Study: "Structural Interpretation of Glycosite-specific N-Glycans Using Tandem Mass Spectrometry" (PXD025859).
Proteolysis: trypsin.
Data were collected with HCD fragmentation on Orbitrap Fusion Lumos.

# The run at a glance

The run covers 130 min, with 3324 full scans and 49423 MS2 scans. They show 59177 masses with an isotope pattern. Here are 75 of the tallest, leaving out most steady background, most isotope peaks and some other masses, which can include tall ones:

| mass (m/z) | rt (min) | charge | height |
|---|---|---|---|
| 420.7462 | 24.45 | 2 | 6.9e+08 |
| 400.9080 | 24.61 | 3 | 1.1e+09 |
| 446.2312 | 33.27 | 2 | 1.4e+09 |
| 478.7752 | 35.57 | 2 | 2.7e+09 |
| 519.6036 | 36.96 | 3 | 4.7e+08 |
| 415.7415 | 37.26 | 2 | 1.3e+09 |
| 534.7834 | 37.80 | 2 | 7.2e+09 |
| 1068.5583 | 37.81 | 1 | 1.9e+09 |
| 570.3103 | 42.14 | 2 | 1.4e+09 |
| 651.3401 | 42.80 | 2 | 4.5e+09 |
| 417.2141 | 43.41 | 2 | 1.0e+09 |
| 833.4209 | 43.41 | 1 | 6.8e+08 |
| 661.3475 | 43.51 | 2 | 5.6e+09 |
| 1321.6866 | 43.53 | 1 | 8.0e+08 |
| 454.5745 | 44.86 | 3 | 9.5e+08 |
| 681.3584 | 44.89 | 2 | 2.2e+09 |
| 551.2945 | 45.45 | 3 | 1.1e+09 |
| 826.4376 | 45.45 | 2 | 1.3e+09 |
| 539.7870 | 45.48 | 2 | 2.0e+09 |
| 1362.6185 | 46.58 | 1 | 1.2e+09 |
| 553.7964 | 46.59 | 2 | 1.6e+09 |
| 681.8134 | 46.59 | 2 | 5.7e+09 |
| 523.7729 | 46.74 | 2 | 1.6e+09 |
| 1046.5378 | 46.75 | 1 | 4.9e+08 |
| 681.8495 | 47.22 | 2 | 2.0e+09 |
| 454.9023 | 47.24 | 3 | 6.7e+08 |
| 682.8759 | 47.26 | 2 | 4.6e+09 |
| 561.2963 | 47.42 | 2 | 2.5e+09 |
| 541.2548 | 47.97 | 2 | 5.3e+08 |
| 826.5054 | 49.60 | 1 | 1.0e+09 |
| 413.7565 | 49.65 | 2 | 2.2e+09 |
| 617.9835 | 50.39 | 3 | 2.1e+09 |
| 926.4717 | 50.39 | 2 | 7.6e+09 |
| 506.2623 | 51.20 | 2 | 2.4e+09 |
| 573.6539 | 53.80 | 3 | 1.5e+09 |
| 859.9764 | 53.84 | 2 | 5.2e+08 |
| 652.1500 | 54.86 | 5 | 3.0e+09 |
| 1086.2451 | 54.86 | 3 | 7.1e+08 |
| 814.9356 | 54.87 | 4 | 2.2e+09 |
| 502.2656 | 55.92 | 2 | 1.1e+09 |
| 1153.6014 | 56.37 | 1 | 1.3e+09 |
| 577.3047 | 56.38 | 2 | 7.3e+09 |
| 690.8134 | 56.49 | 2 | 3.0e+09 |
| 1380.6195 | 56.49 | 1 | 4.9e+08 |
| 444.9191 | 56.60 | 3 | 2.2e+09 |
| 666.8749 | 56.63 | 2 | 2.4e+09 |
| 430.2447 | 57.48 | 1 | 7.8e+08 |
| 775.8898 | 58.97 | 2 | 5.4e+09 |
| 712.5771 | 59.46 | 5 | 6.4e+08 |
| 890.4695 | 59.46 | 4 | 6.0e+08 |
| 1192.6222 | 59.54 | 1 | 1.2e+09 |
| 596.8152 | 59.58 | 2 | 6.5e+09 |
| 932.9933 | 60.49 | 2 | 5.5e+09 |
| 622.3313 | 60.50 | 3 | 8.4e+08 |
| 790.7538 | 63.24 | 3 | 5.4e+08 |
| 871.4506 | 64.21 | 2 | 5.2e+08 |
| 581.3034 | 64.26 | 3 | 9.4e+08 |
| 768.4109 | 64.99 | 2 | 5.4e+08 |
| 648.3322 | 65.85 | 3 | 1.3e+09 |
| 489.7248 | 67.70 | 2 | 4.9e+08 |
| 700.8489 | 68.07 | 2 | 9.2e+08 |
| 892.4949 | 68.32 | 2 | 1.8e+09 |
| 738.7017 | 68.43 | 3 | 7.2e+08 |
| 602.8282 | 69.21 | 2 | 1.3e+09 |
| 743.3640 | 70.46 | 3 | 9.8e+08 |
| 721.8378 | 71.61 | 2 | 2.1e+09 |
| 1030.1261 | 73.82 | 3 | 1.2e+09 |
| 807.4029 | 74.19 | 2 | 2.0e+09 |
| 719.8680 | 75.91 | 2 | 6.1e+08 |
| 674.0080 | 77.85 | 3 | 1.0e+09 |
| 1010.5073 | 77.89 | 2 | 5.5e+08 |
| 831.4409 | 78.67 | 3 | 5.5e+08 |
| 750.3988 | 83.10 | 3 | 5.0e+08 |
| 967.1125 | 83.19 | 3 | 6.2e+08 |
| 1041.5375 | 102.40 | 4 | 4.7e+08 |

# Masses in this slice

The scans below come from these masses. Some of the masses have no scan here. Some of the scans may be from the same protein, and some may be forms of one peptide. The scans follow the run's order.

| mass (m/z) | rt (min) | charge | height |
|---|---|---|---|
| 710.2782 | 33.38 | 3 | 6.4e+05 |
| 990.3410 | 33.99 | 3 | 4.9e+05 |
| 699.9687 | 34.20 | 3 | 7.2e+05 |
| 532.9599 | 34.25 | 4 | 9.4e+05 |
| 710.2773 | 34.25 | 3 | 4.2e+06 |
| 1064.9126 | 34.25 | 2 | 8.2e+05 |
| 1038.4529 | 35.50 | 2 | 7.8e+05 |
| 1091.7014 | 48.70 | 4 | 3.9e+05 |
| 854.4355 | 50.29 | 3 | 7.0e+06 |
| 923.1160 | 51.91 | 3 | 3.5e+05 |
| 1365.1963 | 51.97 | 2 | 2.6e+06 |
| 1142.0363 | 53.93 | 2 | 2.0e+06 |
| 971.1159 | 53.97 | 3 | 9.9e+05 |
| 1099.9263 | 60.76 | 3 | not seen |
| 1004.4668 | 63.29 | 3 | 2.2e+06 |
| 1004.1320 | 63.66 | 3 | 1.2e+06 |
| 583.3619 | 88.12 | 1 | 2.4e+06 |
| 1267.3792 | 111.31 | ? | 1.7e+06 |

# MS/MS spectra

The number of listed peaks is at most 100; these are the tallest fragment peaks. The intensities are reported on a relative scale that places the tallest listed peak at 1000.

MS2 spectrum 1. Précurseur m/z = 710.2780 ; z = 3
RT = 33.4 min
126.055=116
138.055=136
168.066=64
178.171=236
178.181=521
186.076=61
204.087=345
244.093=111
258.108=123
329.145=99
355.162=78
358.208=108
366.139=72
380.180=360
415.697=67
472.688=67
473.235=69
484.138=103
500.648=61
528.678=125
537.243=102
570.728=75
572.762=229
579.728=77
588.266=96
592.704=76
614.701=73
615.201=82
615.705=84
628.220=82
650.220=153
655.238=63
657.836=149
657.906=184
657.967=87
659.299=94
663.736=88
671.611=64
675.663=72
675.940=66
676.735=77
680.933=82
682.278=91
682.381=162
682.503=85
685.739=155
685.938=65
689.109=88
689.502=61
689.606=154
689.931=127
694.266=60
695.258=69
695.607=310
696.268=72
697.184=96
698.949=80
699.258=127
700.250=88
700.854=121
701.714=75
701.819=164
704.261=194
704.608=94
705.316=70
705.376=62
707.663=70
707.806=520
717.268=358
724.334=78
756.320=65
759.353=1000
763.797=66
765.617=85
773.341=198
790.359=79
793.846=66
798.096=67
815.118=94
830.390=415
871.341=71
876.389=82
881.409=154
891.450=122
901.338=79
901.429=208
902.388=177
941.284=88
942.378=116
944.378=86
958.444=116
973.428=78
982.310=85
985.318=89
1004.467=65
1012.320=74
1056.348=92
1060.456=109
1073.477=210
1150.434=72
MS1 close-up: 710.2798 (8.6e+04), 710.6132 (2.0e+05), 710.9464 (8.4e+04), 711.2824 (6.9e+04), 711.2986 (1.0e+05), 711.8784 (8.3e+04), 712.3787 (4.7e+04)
Candidate sequences:
  AGEASAESTGAADGAAPEEGEAK and an iron(III) ion in place of three protons (+52.911 Da), position not fixed by the fragments (40%)
  anything else (60%)
Protein: Brain acid soluble protein 1 (Basp1, Q91XV3), if the peptide is right
Assignments:
| m/z | ion |
|---|---|
| 759.353 | y7 |
| 380.180 | y7(2+) |
| 830.390 | y8 +A |
| 415.697 | y8(2+) |
| 901.429 | y9 +A |
| 958.444 | y10 +G |
| 1073.477 | y11 +D |
| 537.243 | y11(2+) |
| 572.762 | y12(2+) +A |
| 258.108 | b3 +AGE |
| 329.145 | b4 +A |
| 985.318 | b11 |
| 1056.348 | b12 +A |
| 704.608 | prec-17(3+) |
| 244.093 | int. ADG |

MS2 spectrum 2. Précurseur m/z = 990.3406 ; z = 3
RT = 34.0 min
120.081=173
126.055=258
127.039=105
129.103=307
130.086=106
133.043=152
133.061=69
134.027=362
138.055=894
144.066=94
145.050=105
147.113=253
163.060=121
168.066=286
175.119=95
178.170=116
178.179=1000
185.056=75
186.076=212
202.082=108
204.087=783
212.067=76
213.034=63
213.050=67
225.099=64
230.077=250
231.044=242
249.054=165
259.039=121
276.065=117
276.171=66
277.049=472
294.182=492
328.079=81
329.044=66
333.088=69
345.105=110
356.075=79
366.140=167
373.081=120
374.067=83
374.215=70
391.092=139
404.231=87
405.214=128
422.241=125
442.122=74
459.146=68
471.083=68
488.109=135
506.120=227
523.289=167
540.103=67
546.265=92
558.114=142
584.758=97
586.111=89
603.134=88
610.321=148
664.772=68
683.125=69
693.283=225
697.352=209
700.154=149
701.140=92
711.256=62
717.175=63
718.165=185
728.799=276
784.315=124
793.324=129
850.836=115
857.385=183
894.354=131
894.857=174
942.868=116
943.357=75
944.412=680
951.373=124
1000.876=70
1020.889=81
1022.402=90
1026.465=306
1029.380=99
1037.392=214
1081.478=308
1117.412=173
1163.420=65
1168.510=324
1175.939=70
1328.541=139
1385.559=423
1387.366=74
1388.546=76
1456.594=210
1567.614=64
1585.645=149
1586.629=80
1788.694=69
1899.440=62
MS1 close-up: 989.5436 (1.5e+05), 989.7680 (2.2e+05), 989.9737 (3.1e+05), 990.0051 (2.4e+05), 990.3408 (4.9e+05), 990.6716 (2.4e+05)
Candidate sequences:
  C[Carbamidomethyl]DN[Deamidated]DNDC[Carbamidomethyl]GDNSDEAGC[Carbamidomethyl]SHSC[Carbamidomethyl]SSTQFK picked at isotope +1 (85%)
  anything else (15%)
Protein: Prolow-density lipoprotein receptor-related protein 1 (Lrp1, Q91ZX7)
Assignments:
| m/z | ion |
|---|---|
| 147.113 | y1 +K |
| 294.182 | y2 +F |
| 422.241 | y3 +Q |
| 523.289 | y4 +T |
| 610.321 | y5 +S |
| 697.352 | y6 +S |
| 857.385 | y7 +C[Carbamidomethyl] |
| 944.412 | y8 +S |
| 1081.478 | y9 +H |
| 1168.510 | y10 +S |
| 584.758 | y10(2+) |
| 1328.541 | y11 +C[Carbamidomethyl] |
| 664.772 | y11(2+) |
| 1385.559 | y12 +G |
| 693.283 | y12(2+) |
| 1456.594 | y13 +A |
| 728.799 | y13(2+) |
| 1585.645 | y14 +E |
| 793.324 | y14(2+) |
| 850.836 | y15(2+) +D |
| 894.354 | y16(2+) +S |
| 951.373 | y17(2+) +N |
| 1037.392 | y19(2+) +GD |
| 1117.412 | y20(2+) +C[Carbamidomethyl] |
| 276.065 | b2 +C[Carbamidomethyl]D |
| 391.092 | b3 +N[Deamidated] |
| 506.120 | b4 +D |
| 129.103 | y1-18 |
| 130.086 | y1-17 |
| 276.171 | y2-18 |
| 404.231 | y3-18 |
| 405.214 | y3-17 |
| 784.315 | y14-18(2+) |
| 942.868 | y17-17(2+) |
| 373.081 | b3-18 |
| 374.067 | b3-17 |
| 488.109 | b4-18 |
| 603.134 | b5-17 |
| 717.175 | b6-18 |
| 718.165 | b6-17 |
| 133.043 | a1 |
| 202.082 | int. NS |
| 225.099 | int. SH |
| 230.077 | int. DN |
| 333.088 | int. DC[Carbamidomethyl]G |
| 345.105 | int. N[Deamidated]DN |
| 120.081 | immonium F |
| 894.857 | y16(2+) isotope |

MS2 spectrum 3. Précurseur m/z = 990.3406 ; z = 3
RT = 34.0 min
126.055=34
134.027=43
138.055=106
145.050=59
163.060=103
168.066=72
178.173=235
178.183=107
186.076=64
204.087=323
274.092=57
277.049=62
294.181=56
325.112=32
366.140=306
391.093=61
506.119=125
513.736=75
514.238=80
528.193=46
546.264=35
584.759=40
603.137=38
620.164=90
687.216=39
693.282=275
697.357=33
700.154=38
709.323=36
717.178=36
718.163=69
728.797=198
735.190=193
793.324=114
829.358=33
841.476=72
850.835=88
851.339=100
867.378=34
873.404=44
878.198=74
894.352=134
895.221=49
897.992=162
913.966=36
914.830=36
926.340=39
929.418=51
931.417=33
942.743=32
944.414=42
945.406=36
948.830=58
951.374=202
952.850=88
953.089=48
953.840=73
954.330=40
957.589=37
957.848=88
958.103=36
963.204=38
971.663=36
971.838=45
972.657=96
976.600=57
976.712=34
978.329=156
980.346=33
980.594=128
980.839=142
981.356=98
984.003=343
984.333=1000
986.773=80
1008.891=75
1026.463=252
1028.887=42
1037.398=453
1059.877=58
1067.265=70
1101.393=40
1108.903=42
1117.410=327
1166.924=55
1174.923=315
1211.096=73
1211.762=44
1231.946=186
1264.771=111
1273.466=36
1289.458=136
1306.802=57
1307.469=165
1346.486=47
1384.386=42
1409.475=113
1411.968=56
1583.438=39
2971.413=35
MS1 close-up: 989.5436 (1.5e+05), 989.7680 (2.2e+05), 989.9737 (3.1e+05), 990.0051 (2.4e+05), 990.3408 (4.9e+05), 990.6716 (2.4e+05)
Candidate sequences:
  C[Carbamidomethyl]DN[Deamidated]DNDC[Carbamidomethyl]GDNSDEAGC[Carbamidomethyl]SHSC[Carbamidomethyl]SSTQFK picked at isotope +1 (90%)
Protein: Prolow-density lipoprotein receptor-related protein 1 (Lrp1, Q91ZX7)
Assignments:
| m/z | ion |
|---|---|
| 294.181 | y2 +FK |
| 697.357 | y6 |
| 944.414 | y8 +SC[Carbamidomethyl] |
| 584.759 | y10(2+) +SH |
| 693.282 | y12(2+) +GC[Carbamidomethyl] |
| 728.797 | y13(2+) +A |
| 793.324 | y14(2+) +E |
| 850.835 | y15(2+) +D |
| 894.352 | y16(2+) +S |
| 951.374 | y17(2+) +N |
| 1008.891 | y18(2+) +D |
| 1037.398 | y19(2+) +G |
| 1117.410 | y20(2+) +C[Carbamidomethyl] |
| 1174.923 | y21(2+) +D |
| 1231.946 | y22(2+) +N |
| 1289.458 | y23(2+) +D |
| 391.093 | b3 +C[Carbamidomethyl]DN[Deamidated] |
| 506.119 | b4 +D |
| 620.164 | b5 +N |
| 735.190 | b6 +D |
| 895.221 | b7 +C[Carbamidomethyl] |
| 1067.265 | b9 +GD |
| 1583.438 | b14 |
| 1028.887 | y19-17(2+) |
| 1108.903 | y20-17(2+) |
| 603.137 | b5-17 |
| 717.178 | b6-18 |
| 718.163 | b6-17 |
| 878.198 | b7-17 |
| 984.003 | prec-18(3+) |
| 984.333 | prec-17(3+) |
| 851.339 | y15(2+) isotope |

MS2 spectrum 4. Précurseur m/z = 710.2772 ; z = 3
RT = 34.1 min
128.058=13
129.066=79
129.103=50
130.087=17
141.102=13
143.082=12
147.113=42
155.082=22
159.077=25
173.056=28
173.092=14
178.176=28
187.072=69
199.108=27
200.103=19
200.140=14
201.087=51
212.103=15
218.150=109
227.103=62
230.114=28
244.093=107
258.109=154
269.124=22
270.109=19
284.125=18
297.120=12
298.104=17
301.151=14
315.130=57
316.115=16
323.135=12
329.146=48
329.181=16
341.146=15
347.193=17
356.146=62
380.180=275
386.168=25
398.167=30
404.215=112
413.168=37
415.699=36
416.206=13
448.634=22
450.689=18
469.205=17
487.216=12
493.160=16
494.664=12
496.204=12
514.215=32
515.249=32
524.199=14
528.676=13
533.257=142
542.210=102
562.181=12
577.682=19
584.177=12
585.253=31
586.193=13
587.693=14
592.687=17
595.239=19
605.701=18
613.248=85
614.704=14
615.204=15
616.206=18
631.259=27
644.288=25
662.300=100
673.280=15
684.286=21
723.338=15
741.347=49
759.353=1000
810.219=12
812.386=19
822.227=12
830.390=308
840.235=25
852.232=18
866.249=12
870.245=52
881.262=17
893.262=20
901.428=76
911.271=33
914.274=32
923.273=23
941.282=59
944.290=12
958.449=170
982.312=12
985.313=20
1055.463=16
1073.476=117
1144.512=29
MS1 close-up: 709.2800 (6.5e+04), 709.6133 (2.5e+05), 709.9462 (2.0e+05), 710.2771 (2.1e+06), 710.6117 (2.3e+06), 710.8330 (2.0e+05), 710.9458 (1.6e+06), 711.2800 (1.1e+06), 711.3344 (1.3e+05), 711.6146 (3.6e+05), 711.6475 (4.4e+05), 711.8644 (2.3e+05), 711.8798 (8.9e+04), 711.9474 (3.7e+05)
Candidate sequences:
  AGEASAESTGAADGAAPEEGEAK and an iron(III) ion in place of three protons (+52.911 Da), position not fixed by the fragments (90%)
Protein: Brain acid soluble protein 1 (Basp1, Q91XV3)
Assignments:
| m/z | ion |
|---|---|
| 147.113 | y1 +K |
| 218.150 | y2 +A |
| 347.193 | y3 +E |
| 404.215 | y4 +G |
| 533.257 | y5 +E |
| 662.300 | y6 +E |
| 759.353 | y7 +P |
| 380.180 | y7(2+) |
| 830.390 | y8 +A |
| 415.699 | y8(2+) |
| 901.428 | y9 +A |
| 958.449 | y10 +G |
| 1073.476 | y11 +D |
| 1144.512 | y12 +A |
| 129.066 | b2 +AG |
| 258.109 | b3 +E |
| 329.146 | b4 +A |
| 487.216 | b6 +SA |
| 914.274 | b10 |
| 985.313 | b11 +A |
| 129.103 | y1-18 |
| 130.087 | y1-17 |
| 200.140 | y2-18 |
| 329.181 | y3-18 |
| 515.249 | y5-18 |
| 644.288 | y6-18 |
| 741.347 | y7-18 |
| 812.386 | y8-18 |
| 1055.463 | y11-18 |
| 398.167 | b5-18 |
| 469.205 | b6-18 |
| 230.114 | a3 |
| 301.151 | a4 |
| 143.082 | int. AA |
| 159.077 | int. AS |
| 173.056 | int. DG |
| 173.092 | int. EA-28 |
| 187.072 | int. GE |
| 199.108 | int. PE-28 |
| 200.103 | int. GAA |
| 201.087 | int. EA |
| 227.103 | int. PE |
| 244.093 | int. ADG |
| 298.104 | int. EEG-18 |
| 315.130 | int. GAAD |
| 316.115 | int. EEG |
| 356.146 | int. PEE |
| 413.168 | int. PEEG |
| 542.210 | int. PEEGE |
| 613.248 | int. PEEGEA |

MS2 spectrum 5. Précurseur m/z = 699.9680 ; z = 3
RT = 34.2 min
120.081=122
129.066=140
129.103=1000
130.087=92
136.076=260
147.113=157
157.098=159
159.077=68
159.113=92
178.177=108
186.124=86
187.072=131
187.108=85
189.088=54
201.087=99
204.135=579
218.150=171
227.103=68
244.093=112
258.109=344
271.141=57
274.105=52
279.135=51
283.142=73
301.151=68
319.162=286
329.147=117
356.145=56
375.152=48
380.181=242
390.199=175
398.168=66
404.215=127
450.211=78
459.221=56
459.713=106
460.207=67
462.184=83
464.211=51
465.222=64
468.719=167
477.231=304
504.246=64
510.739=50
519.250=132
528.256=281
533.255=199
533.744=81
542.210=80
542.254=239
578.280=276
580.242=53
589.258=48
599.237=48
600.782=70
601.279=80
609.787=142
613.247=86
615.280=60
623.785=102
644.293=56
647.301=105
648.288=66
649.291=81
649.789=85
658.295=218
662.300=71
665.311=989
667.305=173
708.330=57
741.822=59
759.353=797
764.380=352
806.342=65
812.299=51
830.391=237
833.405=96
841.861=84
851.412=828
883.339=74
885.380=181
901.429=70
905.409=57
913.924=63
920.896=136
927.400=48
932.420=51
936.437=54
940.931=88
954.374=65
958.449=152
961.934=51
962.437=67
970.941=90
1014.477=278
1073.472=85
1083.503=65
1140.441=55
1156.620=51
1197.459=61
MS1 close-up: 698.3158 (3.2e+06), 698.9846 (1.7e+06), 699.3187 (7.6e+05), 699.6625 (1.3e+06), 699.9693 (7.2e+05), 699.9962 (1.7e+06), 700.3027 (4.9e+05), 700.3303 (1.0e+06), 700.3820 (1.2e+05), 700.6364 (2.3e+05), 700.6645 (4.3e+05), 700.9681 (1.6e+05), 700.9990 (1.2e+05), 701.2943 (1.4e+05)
Against scan 4, the neutral mass is about 30.93 Da lighter. The peaks in common include that scan's y5, y6, y7, y7(2+), y8, y9, y10 and y11. Moved by the same mass: that scan's b10 to 883.339, b11 to 954.374.
Candidate sequences:
  AGEASAESTGAADGAAPEEGEAK + a sodium ion in place of a proton (+21.982 Da) (site open) (90%)
Protein: Brain acid soluble protein 1 (Basp1, Q91XV3)
Assignments:
| m/z | ion |
|---|---|
| 147.113 | y1 +K |
| 218.150 | y2 +A |
| 404.215 | y4 +GE |
| 533.255 | y5 +E |
| 662.300 | y6 +E |
| 759.353 | y7 +P |
| 380.181 | y7(2+) |
| 830.391 | y8 +A |
| 901.429 | y9 +A |
| 958.449 | y10 +G |
| 1073.472 | y11 +D |
| 806.342 | y17(2+) |
| 841.861 | y18(2+) +A |
| 885.380 | y19(2+) +S |
| 920.896 | y20(2+) +A |
| 129.066 | b2 +AG |
| 258.109 | b3 +E |
| 329.147 | b4 +A |
| 883.339 | b10 |
| 954.374 | b11 +A |
| 1140.441 | b13 +AD |
| 1197.459 | b14 +G |
| 129.103 | y1-18 |
| 130.087 | y1-17 |
| 644.293 | y6-18 |
| 398.168 | b5-18 |
| 301.151 | a4 |
| 244.093 | int. ADG |
| 356.145 | int. PEE |
| 542.210 | int. PEEGE |
| 613.247 | int. PEEGEA |

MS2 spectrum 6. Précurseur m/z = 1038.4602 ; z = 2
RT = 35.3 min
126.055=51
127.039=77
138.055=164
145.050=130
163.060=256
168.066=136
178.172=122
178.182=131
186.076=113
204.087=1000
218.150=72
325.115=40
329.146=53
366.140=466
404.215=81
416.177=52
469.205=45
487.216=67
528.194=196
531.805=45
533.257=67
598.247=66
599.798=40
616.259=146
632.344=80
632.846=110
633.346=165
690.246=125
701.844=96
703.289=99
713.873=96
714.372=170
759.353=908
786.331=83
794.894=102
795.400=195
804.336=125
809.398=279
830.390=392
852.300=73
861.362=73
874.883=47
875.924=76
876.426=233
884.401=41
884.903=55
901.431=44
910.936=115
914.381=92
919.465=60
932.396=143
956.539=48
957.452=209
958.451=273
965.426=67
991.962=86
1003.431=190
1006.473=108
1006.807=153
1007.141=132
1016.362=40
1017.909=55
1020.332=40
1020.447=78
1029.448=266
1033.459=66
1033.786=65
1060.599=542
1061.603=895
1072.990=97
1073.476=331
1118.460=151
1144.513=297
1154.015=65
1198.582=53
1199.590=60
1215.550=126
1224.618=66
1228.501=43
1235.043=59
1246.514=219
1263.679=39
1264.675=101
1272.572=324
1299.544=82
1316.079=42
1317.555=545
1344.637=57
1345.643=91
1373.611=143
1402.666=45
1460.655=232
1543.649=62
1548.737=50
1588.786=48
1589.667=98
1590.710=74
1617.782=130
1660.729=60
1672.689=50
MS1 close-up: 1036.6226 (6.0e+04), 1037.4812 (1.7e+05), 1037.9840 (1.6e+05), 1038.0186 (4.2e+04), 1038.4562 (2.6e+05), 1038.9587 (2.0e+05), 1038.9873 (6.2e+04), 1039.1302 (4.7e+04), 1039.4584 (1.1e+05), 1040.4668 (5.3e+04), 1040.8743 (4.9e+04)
Against scan 5, this peptide measures about 21.98 Da lighter. Recurring here: that scan's y2, y4, y5, y7, y8, y9, y10 and y11. Moved by the same mass: scan 5's b10 to 861.362, b11 to 932.396, b13 to 1118.460.
Candidate sequences:
  AGEASAESTGAADGAAPEEGEAK (99%)
Protein: Brain acid soluble protein 1 (Basp1, Q91XV3)
Assignments:
| m/z | ion |
|---|---|
| 218.150 | y2 +AK |
| 404.215 | y4 +GE |
| 533.257 | y5 +E |
| 759.353 | y7 +PE |
| 830.390 | y8 +A |
| 901.431 | y9 +A |
| 958.451 | y10 +G |
| 1073.476 | y11 +D |
| 1144.513 | y12 +A |
| 1215.550 | y13 +A |
| 1272.572 | y14 +G |
| 1373.611 | y15 +T |
| 1460.655 | y16 +S |
| 1660.729 | y18 +AE |
| 329.146 | b4 |
| 416.177 | b5 +S |
| 487.216 | b6 +A |
| 616.259 | b7 +E |
| 703.289 | b8 +S |
| 804.336 | b9 +T |
| 861.362 | b10 +G |
| 932.396 | b11 +A |
| 1003.431 | b12 +A |
| 1118.460 | b13 +D |
| 1246.514 | b15 +GA |
| 1317.555 | b16 +A |
| 1543.649 | b18 +PE |
| 1672.689 | b19 +E |
| 884.401 | y9-17 |
| 965.426 | y21-18(2+) |
| 469.205 | b6-18 |
| 598.247 | b7-18 |
| 786.331 | b9-18 |
| 914.381 | b11-18 |
| 1228.501 | b15-18 |
| 1299.544 | b16-18 |
| 1029.448 | prec-18(2+) |

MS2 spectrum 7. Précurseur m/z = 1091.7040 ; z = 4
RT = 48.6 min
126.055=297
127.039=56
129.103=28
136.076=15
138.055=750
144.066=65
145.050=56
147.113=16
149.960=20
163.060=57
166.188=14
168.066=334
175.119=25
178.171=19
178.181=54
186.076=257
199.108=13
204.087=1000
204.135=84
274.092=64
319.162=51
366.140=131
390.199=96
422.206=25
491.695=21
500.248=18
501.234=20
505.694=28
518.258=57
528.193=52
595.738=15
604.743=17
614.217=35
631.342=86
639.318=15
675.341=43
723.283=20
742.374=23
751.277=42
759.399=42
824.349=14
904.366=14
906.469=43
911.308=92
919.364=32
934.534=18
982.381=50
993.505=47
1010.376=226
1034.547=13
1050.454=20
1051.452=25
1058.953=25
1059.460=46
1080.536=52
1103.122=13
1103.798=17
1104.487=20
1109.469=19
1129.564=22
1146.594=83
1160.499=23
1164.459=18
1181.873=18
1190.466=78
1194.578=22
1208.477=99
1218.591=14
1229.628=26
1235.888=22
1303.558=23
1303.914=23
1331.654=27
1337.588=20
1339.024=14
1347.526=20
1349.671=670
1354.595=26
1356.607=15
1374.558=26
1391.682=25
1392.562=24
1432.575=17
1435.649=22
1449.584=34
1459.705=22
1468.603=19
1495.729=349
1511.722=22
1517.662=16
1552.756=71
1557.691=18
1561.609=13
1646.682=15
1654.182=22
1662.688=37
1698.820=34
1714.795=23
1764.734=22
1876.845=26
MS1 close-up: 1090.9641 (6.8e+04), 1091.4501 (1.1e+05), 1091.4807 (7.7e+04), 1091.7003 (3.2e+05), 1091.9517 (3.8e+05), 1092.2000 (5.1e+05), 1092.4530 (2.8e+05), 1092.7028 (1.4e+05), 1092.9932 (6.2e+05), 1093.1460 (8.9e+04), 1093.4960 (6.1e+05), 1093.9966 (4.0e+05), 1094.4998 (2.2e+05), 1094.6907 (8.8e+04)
Candidate sequences: unidentified

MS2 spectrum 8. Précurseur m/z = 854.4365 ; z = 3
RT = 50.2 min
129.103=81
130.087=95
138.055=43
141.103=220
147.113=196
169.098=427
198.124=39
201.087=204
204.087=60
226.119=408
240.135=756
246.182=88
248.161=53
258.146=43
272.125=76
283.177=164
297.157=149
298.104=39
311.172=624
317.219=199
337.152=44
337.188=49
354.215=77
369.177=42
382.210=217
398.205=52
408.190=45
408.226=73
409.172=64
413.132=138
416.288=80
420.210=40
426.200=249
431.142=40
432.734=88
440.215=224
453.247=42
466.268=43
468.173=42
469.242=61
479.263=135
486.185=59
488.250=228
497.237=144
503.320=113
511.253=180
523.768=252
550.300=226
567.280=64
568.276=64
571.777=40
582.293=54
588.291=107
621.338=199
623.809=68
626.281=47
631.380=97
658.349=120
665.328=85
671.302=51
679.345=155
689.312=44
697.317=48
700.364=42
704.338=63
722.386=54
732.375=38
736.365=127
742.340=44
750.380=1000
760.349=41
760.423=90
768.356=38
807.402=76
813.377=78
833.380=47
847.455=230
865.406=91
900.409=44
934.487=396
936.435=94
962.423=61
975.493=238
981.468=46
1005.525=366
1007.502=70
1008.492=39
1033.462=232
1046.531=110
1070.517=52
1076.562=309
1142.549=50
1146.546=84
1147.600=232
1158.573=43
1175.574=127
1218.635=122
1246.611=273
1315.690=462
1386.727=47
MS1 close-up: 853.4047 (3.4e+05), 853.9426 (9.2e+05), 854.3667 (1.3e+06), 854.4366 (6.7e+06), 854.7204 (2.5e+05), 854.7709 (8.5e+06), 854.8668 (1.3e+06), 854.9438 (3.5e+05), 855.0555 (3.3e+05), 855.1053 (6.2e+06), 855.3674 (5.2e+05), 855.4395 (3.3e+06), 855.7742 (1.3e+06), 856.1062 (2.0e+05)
Candidate sequences:
  APAAPAAAEPQAEAPAAAASSEQSVAVK (98%)
Protein: Brain acid soluble protein 1 (Basp1, Q91XV3)
Assignments:
| m/z | ion |
|---|---|
| 147.113 | y1 +K |
| 246.182 | y2 +V |
| 317.219 | y3 +A |
| 416.288 | y4 +V |
| 503.320 | y5 +S |
| 631.380 | y6 +Q |
| 760.423 | y7 +E |
| 847.455 | y8 +S |
| 934.487 | y9 +S |
| 1005.525 | y10 +A |
| 1076.562 | y11 +A |
| 1147.600 | y12 +A |
| 1218.635 | y13 +A |
| 1315.690 | y14 +P |
| 658.349 | y14(2+) |
| 1386.727 | y15 +A |
| 169.098 | b2 +AP |
| 240.135 | b3 +A |
| 311.172 | b4 +A |
| 408.226 | b5 +P |
| 479.263 | b6 +A |
| 550.300 | b7 +A |
| 621.338 | b8 +A |
| 750.380 | b9 +E |
| 975.493 | b11 +PQ |
| 1046.531 | b12 +A |
| 1175.574 | b13 +E |
| 1246.611 | b14 +A |
| 129.103 | y1-18 |
| 130.087 | y1-17 |
| 732.375 | b9-18 |
| 141.103 | a2 |
| 283.177 | a4 |
| 722.386 | a9 |
| 198.124 | int. PQ-28 |
| 201.087 | int. AE |
| 226.119 | int. PQ |
| 258.146 | int. SVA |
| 272.125 | int. AAE |
| 297.157 | int. PQA |
| 337.188 | int. PAAP |
| 369.177 | int. AAEP |
| 382.210 | int. PAAAA |
| 426.200 | int. AEPQ |
| 440.215 | int. PAAAE |
| 469.242 | int. PAAAAS |
| 497.237 | int. PQAEA |

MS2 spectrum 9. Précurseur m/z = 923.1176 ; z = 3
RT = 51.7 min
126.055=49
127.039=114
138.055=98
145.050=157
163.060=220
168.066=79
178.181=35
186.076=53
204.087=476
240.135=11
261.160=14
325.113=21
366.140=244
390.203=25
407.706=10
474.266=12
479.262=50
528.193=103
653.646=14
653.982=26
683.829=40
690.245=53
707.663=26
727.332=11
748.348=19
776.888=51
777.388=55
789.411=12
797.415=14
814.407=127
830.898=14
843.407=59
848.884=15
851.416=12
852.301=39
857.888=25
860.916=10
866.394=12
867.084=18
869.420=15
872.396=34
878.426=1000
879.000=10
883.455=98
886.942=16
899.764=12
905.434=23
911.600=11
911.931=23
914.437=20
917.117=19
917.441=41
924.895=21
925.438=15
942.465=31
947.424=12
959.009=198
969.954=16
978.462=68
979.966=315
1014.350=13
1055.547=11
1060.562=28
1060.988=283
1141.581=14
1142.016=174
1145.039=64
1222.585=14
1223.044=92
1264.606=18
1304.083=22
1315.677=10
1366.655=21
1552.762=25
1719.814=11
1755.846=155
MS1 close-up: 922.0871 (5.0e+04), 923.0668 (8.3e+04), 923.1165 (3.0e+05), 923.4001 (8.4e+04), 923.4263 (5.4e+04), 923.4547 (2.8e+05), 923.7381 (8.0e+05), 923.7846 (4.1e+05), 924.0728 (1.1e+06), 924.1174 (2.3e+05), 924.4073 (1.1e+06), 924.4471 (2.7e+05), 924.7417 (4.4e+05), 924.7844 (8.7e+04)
Candidate sequences: unknown

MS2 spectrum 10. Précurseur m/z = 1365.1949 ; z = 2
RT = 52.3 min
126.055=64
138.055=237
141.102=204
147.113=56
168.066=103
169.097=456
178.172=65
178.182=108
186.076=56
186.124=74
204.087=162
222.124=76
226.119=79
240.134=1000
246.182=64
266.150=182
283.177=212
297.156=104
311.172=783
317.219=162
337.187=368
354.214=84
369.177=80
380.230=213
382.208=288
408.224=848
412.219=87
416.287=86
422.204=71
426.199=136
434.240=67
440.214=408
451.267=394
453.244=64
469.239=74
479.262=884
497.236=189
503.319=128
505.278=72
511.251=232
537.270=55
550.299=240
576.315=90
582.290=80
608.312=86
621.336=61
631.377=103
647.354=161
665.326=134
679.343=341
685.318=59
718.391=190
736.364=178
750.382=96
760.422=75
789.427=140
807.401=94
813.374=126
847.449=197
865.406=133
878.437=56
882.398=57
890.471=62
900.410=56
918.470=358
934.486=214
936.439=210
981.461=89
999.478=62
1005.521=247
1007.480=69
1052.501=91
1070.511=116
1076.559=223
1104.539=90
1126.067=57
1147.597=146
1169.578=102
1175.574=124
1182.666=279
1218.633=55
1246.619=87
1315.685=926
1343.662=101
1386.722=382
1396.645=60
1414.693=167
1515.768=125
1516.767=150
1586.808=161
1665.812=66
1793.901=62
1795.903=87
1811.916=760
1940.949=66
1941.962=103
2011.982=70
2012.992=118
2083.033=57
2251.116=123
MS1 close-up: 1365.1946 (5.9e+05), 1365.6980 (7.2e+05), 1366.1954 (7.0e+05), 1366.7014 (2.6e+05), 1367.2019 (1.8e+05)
Relative to scan 8, this peptide measures about 168.09 Da heavier. Shared peaks include that scan's y8, y9, y10, y11, y12, y13, y14 and y15. Shifted by that mass: scan 8's b4 to 479.262 (b6 here), b5 to 576.315 (b7 here), b6 to 647.354 (b8 here), b7 to 718.391 (b9 here), b8 to 789.427 (b10 here).
Candidate sequences:
  APAPAAPAAAEPQAEAPAAAASSEQSVAVK (99%)
Protein: Brain acid soluble protein 1 (Basp1, Q91XV3)
Assignments:
| m/z | ion |
|---|---|
| 147.113 | y1 +K |
| 246.182 | y2 +V |
| 317.219 | y3 +A |
| 416.287 | y4 +V |
| 503.319 | y5 +S |
| 631.377 | y6 +Q |
| 760.422 | y7 +E |
| 847.449 | y8 +S |
| 934.486 | y9 +S |
| 1005.521 | y10 +A |
| 1076.559 | y11 +A |
| 1147.597 | y12 +A |
| 1218.633 | y13 +A |
| 1315.685 | y14 +P |
| 1386.722 | y15 +A |
| 1515.768 | y16 +E |
| 1586.808 | y17 +A |
| 1811.916 | y19 +PQ |
| 1940.949 | y20 +E |
| 2011.982 | y21 +A |
| 2083.033 | y22 +A |
| 2251.116 | y24 +PA |
| 1126.067 | y24(2+) |
| 169.097 | b2 +AP |
| 240.134 | b3 +A |
| 337.187 | b4 +P |
| 408.224 | b5 +A |
| 479.262 | b6 +A |
| 576.315 | b7 +P |
| 647.354 | b8 +A |
| 718.391 | b9 +A |
| 789.427 | b10 +A |
| 918.470 | b11 +E |
| 1343.662 | b15 |
| 1414.693 | b16 +A |
| 1795.903 | b21 |
| 1793.901 | y19-18 |
| 222.124 | b3-18 |
| 141.102 | a2 |
| 380.230 | a5 |
| 451.267 | a6 |
| 890.471 | a11 |
| 226.119 | int. PQ |
| 266.150 | int. PAP |
| 297.156 | int. PQA |
| 311.172 | int. APAA |
| 369.177 | int. AAEP |
| 382.208 | int. PAAAA |
| 426.199 | int. AEPQ |
| 440.214 | int. PAAAE |
| 469.239 | int. PAAAAS |
| 497.236 | int. PQAEA |
| 505.278 | int. PAPAAP |
| 537.270 | int. PAAAEP |
| 1516.767 | y16 isotope |
| 1941.962 | y20 isotope |
| 2012.992 | y21 isotope |

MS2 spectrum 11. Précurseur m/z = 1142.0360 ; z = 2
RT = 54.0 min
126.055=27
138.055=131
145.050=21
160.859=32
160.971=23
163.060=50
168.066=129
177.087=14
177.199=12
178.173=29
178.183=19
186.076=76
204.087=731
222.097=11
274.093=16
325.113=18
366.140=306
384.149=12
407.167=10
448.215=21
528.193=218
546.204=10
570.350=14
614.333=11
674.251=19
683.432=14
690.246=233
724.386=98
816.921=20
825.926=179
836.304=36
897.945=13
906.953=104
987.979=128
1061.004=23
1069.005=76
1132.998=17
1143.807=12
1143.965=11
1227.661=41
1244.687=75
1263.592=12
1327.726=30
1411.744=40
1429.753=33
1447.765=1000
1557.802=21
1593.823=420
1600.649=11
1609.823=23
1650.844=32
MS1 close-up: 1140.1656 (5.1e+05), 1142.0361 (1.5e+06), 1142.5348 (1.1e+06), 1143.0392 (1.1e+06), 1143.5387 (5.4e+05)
Candidate sequences:
  IETILLN[Glycan:HexNAc2Hex3Fuc1]GTDR (90%)
Protein: Prolow-density lipoprotein receptor-related protein 1 (Lrp1, Q91ZX7)
Assignments:
| m/z | ion |
|---|---|
| 448.215 | y4 |
| 570.350 | b5 |
| 683.432 | b6 +L |
| 138.055 | ox HexNAc fragment |
| 168.066 | ox HexNAc-2H2O |
| 186.076 | ox HexNAc-H2O |
| 204.087 | ox HexNAc |
| 366.140 | ox HexHexNAc |
| 528.193 | ox Hex2HexNAc |
| 724.386 | Y1(2+) |
| 825.926 | Y2(2+) |
| 906.953 | Y3(2+) |
| 987.979 | Y4(2+) |
| 1069.005 | Y5(2+) |
| 1244.687 | Y0 |
| 1447.765 | Y1 |
| 1593.823 | Y1+Fuc |
| 1650.844 | Y2 |

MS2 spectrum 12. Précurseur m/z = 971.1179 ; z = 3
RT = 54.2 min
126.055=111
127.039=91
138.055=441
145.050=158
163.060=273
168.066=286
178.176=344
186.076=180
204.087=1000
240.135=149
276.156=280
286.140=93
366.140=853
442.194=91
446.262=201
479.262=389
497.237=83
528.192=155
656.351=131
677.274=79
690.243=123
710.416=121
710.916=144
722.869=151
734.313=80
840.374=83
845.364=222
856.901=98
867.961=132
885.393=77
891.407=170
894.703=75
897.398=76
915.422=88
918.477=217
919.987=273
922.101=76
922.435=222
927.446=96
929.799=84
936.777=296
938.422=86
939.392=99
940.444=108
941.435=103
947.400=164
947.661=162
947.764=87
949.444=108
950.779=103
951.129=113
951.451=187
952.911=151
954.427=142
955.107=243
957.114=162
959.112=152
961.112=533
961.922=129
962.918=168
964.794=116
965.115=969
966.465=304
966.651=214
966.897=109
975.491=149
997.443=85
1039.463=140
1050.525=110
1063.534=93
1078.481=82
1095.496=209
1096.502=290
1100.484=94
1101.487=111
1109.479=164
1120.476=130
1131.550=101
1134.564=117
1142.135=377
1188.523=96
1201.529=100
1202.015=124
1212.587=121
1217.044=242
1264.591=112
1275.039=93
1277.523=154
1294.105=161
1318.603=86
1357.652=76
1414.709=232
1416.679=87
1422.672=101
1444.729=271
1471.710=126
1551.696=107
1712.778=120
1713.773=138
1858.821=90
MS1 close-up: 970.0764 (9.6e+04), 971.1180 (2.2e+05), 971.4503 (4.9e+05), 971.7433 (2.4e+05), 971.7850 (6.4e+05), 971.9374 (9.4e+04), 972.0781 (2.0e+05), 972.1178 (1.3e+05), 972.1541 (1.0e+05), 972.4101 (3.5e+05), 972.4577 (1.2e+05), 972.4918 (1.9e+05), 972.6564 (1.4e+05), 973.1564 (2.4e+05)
Candidate sequences: no peptide assigned

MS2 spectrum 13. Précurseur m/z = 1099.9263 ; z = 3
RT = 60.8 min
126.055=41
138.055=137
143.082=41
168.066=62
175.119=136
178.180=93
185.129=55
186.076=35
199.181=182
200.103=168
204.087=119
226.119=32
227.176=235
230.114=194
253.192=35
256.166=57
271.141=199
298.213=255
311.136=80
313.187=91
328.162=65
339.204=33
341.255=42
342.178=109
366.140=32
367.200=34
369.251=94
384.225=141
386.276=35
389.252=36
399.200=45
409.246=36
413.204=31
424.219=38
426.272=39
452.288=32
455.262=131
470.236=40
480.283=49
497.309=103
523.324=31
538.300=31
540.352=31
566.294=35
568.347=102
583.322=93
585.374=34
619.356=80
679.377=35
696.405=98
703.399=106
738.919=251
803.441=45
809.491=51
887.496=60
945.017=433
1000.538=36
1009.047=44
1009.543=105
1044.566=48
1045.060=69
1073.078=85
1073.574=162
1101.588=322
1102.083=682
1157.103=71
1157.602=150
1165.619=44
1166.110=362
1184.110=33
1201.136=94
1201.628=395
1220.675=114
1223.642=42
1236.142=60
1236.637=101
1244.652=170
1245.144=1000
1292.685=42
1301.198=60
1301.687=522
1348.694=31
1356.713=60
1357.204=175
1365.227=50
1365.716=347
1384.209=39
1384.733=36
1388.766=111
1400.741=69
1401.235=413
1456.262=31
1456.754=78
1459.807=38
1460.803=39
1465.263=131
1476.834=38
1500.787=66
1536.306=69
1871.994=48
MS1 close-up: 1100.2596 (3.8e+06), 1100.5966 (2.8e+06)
Candidate sequences:
  ILAAQAQLSAQ[Deamidated]GGAQPSVEAPAPPRPTATQLTR (55%)
  ILAAQAQLSAQGGAQ[Deamidated]PSVEAPAPPRPTATQLTR (40%)
Too few site-determining ions to place the modification firmly.
Protein: Mitochondrial glutamate carrier 1 (Slc25a22, Q9D6M3)
Assignments, assuming the first:
| m/z | ion |
|---|---|
| 175.119 | y1 +R |
| 389.252 | y3 +LT |
| 887.496 | y8 |
| 619.356 | y11(2+) +PPR |
| 703.399 | y13(2+) +PA |
| 1476.834 | y14 +A |
| 738.919 | y14(2+) |
| 803.441 | y15(2+) +E |
| 945.017 | y18(2+) +PSV |
| 1009.047 | y19(2+) +Q |
| 1044.566 | y20(2+) +A |
| 1073.078 | y21(2+) +G |
| 1101.588 | y22(2+) +G |
| 1166.110 | y23(2+) +Q[Deamidated] |
| 1201.628 | y24(2+) +A |
| 1245.144 | y25(2+) +S |
| 1301.687 | y26(2+) +L |
| 1365.716 | y27(2+) +Q |
| 1401.235 | y28(2+) +A |
| 1465.263 | y29(2+) +Q |
| 1500.787 | y30(2+) +A |
| 1536.306 | y31(2+) +A |
| 227.176 | b2 +IL |
| 298.213 | b3 +A |
| 369.251 | b4 +A |
| 497.309 | b5 +Q |
| 568.347 | b6 +A |
| 696.405 | b7 +Q |
| 809.491 | b8 +L |
| 1220.675 | y11-17 |
| 1388.766 | y13-17 |
| 1459.807 | y14-17 |
| 1871.994 | y18-17 |
| 1000.538 | y19-17(2+) |
| 1157.103 | y23-18(2+) |
| 1157.602 | y23-17(2+) |
| 1236.142 | y25-18(2+) |
| 1236.637 | y25-17(2+) |
| 1292.685 | y26-18(2+) |
| 1356.713 | y27-18(2+) |
| 1357.204 | y27-17(2+) |
| 1456.262 | y29-18(2+) |
| 1456.754 | y29-17(2+) |
| 480.283 | b5-17 |
| 679.377 | b7-17 |
| 199.181 | a2 |
| 341.255 | a4 |
| 540.352 | a6 |
| 143.082 | int. AA |
| 185.129 | int. LA |
| 200.103 | int. AQ |
| 226.119 | int. QP |
| 230.114 | int. TQ |
| 256.166 | int. LAA |
| 271.141 | int. AAQ |
| 313.187 | int. AQL |
| 328.162 | int. QAQ |
| 342.178 | int. AAQA |
| 384.225 | int. LAAQ |
| 399.200 | int. AQAQ |
| 413.204 | int. PSVE |
| 1045.060 | y20(2+) isotope |
| 1073.574 | y21(2+) isotope |
| 1102.083 | y22(2+) isotope |
| 1460.803 | y14-17 isotope |

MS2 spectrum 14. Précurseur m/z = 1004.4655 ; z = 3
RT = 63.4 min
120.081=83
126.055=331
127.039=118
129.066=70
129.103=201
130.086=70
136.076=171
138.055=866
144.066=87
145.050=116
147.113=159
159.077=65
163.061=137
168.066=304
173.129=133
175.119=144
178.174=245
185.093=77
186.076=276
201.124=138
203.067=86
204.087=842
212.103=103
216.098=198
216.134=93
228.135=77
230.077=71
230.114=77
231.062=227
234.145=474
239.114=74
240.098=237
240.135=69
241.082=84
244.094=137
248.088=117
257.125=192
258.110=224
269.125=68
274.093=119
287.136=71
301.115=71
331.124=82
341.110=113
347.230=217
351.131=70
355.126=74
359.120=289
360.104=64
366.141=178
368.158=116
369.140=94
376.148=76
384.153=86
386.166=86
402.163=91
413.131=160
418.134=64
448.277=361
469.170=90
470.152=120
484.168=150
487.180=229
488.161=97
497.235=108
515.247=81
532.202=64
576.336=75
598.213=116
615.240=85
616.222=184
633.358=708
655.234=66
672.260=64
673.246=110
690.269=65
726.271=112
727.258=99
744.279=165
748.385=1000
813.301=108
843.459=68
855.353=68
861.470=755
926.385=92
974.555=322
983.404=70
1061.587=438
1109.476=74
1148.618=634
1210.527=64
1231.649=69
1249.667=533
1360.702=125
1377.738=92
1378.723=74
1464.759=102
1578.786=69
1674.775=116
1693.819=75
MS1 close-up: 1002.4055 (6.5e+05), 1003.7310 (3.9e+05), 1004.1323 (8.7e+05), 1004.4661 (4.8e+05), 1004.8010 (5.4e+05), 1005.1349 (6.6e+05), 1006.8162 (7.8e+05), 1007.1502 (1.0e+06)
Candidate sequences:
  DDQQQ[Deamidated]GASLGTSQDNSQTSSLIDGQTLSK picked at isotope +1 (85%)
  anything else (15%)
Protein: Long-chain-fatty-acid--CoA ligase ACSBG1 (Acsbg1, Q99PU5)
Assignments:
| m/z | ion |
|---|---|
| 147.113 | y1 +K |
| 234.145 | y2 +S |
| 347.230 | y3 +L |
| 448.277 | y4 +T |
| 576.336 | y5 +Q |
| 633.358 | y6 +G |
| 748.385 | y7 +D |
| 861.470 | y8 +I |
| 974.555 | y9 +L |
| 1061.587 | y10 +S |
| 1148.618 | y11 +S |
| 1249.667 | y12 +T |
| 1377.738 | y13 +Q |
| 1464.759 | y14 +S |
| 1693.819 | y16 +DN |
| 231.062 | b2 +DD |
| 359.120 | b3 +Q |
| 487.180 | b4 +Q |
| 616.222 | b5 +Q[Deamidated] |
| 673.246 | b6 +G |
| 744.279 | b7 +A |
| 129.103 | y1-18 |
| 130.086 | y1-17 |
| 216.134 | y2-18 |
| 843.459 | y8-18 |
| 1231.649 | y12-18 |
| 1360.702 | y13-17 |
| 341.110 | b3-18 |
| 469.170 | b4-18 |
| 470.152 | b4-17 |
| 598.213 | b5-18 |
| 655.234 | b6-18 |
| 726.271 | b7-18 |
| 727.258 | b7-17 |
| 813.301 | b8-18 |
| 926.385 | b9-18 |
| 983.404 | b10-18 |
| 203.067 | a2 |
| 331.124 | a3 |
| 129.066 | int. GA |
| 159.077 | int. AS |
| 173.129 | int. SL-28 |
| 201.124 | int. SL |
| 212.103 | int. QT-18 |
| 216.098 | int. SQ |
| 230.077 | int. DN |
| 230.114 | int. QT |
| 244.094 | int. DQ |
| 257.125 | int. QQ |
| 258.110 | int. QQ[Deamidated] |
| 269.125 | int. GQT-18 |
| 287.136 | int. GQT |
| 301.115 | int. DGQ |
| 386.166 | int. QQQ[Deamidated] |
| 402.163 | int. DGQT |

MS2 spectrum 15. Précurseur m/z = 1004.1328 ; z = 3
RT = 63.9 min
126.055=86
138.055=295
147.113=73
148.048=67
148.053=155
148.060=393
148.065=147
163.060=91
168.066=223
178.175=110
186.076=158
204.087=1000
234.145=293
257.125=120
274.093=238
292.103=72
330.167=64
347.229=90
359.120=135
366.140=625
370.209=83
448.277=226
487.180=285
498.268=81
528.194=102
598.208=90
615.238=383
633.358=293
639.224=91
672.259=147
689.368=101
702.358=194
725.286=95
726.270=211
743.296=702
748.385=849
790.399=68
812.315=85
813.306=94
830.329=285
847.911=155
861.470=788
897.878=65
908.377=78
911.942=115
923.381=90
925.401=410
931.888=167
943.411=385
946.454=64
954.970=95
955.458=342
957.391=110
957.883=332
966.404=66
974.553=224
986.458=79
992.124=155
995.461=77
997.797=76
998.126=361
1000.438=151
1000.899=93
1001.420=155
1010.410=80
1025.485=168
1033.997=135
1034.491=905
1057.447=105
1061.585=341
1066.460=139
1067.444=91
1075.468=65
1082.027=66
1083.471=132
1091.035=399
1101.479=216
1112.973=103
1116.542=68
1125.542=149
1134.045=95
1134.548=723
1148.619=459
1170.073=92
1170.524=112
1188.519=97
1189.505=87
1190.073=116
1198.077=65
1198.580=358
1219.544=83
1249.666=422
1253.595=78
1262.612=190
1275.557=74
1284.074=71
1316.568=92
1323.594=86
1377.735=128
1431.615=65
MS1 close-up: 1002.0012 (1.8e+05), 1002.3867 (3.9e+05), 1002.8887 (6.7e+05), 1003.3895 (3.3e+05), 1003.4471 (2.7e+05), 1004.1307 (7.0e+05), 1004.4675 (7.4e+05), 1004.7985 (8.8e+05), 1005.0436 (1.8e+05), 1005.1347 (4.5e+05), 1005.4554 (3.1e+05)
Candidate sequences:
  DDQQQGASLGTSQDN[Deamidated]SQTSSLIDGQTLSK (80%)
  DDQQQGASLGTSQDNSQ[Deamidated]TSSLIDGQTLSK (5%)
  DDQQQGASLGTSQ[Deamidated]DNSQTSSLIDGQTLSK (5%)
Too few site-determining ions to place the modification firmly.
Protein: Long-chain-fatty-acid--CoA ligase ACSBG1 (Acsbg1, Q99PU5)
Assignments, assuming the first:
| m/z | ion |
|---|---|
| 147.113 | y1 +K |
| 234.145 | y2 +S |
| 347.229 | y3 +L |
| 448.277 | y4 +T |
| 633.358 | y6 +GQ |
| 748.385 | y7 +D |
| 861.470 | y8 +I |
| 974.553 | y9 +L |
| 1061.585 | y10 +S |
| 1148.619 | y11 +S |
| 1249.666 | y12 +T |
| 1377.735 | y13 +Q |
| 689.368 | y13(2+) |
| 790.399 | y15(2+) +N[Deamidated]S |
| 847.911 | y16(2+) +D |
| 911.942 | y17(2+) +Q |
| 955.458 | y18(2+) +S |
| 1034.491 | y20(2+) +GT |
| 1091.035 | y21(2+) +L |
| 1134.548 | y22(2+) +S |
| 1170.073 | y23(2+) +A |
| 1198.580 | y24(2+) +G |
| 1262.612 | y25(2+) +Q |
| 359.120 | b3 +DDQ |
| 487.180 | b4 +Q |
| 615.238 | b5 +Q |
| 672.259 | b6 +G |
| 743.296 | b7 +A |
| 830.329 | b8 +S |
| 943.411 | b9 +L |
| 1000.438 | b10 +G |
| 1101.479 | b11 +T |
| 1188.519 | b12 +S |
| 1316.568 | b13 +Q |
| 1431.615 | b14 +D |
| 946.454 | y18-18(2+) |
| 1025.485 | y20-18(2+) |
| 1082.027 | y21-18(2+) |
| 1125.542 | y22-18(2+) |
| 1190.073 | y24-17(2+) |
| 1253.595 | y25-18(2+) |
| 598.208 | b5-17 |
| 725.286 | b7-18 |
| 726.270 | b7-17 |
| 812.315 | b8-18 |
| 813.306 | b8-17 |
| 925.401 | b9-18 |
| 1083.471 | b11-18 |
| 998.126 | prec-18(3+) |
| 257.125 | int. QQ |

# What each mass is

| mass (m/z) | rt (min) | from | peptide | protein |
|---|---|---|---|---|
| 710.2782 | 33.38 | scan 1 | AGEASAESTGAADGAAPEEGEAK, carrying an iron(III) ion in place of three protons (+52.911 Da) at an undetermined site (only a guess) | Basp1, if the peptide is right |
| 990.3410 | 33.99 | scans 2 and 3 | C[Carbamidomethyl]DN[Deamidated]DNDC[Carbamidomethyl]GDNSDEAGC[Carbamidomethyl]SHSC[Carbamidomethyl]SSTQFK picked at isotope +1 | Lrp1 |
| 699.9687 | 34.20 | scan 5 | AGEASAESTGAADGAAPEEGEAK with a sodium ion in place of a proton (+21.982 Da) (unlocalised) | Basp1 |
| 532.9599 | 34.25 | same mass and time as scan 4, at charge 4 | AGEASAESTGAADGAAPEEGEAK, carrying an iron(III) ion in place of three protons (+52.911 Da) at an undetermined site | Basp1 |
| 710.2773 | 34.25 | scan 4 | AGEASAESTGAADGAAPEEGEAK and an iron(III) ion in place of three protons (+52.911 Da), position not fixed by the fragments | Basp1 |
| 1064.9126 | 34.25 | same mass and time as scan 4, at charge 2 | AGEASAESTGAADGAAPEEGEAK + an iron(III) ion in place of three protons (+52.911 Da) (site open) | Basp1 |
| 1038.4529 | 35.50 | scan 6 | AGEASAESTGAADGAAPEEGEAK | Basp1 |
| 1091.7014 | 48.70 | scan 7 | unlabelled | - |
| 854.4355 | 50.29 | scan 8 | APAAPAAAEPQAEAPAAAASSEQSVAVK | Basp1 |
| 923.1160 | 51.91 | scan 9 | unlabelled | - |
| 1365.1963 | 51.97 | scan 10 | APAPAAPAAAEPQAEAPAAAASSEQSVAVK | Basp1 |
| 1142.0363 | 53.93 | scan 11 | IETILLN[Glycan:HexNAc2Hex3Fuc1]GTDR | Lrp1 |
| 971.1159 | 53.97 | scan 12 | unlabelled | - |
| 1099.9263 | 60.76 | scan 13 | ILAAQAQLSAQ[Deamidated]GGAQPSVEAPAPPRPTATQLTR (site uncertain) | Slc25a22 |
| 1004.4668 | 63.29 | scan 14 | DDQQQ[Deamidated]GASLGTSQDNSQTSSLIDGQTLSK picked at isotope +1 | Acsbg1 |
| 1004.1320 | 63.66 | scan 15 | DDQQQGASLGTSQDN[Deamidated]SQTSSLIDGQTLSK (site uncertain) | Acsbg1 |
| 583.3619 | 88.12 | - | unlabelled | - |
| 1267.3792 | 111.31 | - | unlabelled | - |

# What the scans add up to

- Scans 2, 3 and 11: 2 peptides of Prolow-density lipoprotein receptor-related protein 1 (Lrp1, Q91ZX7). These scans cover residues 724-734 and 997-1022 of its 4545 residues.
- Scans 4, 5, 6, 8 and 10: 3 peptides of Brain acid soluble protein 1 (Basp1, Q91XV3). These scans cover residues 124-146 and 196-225 of its 226 residues. Scan 1 may belong here too.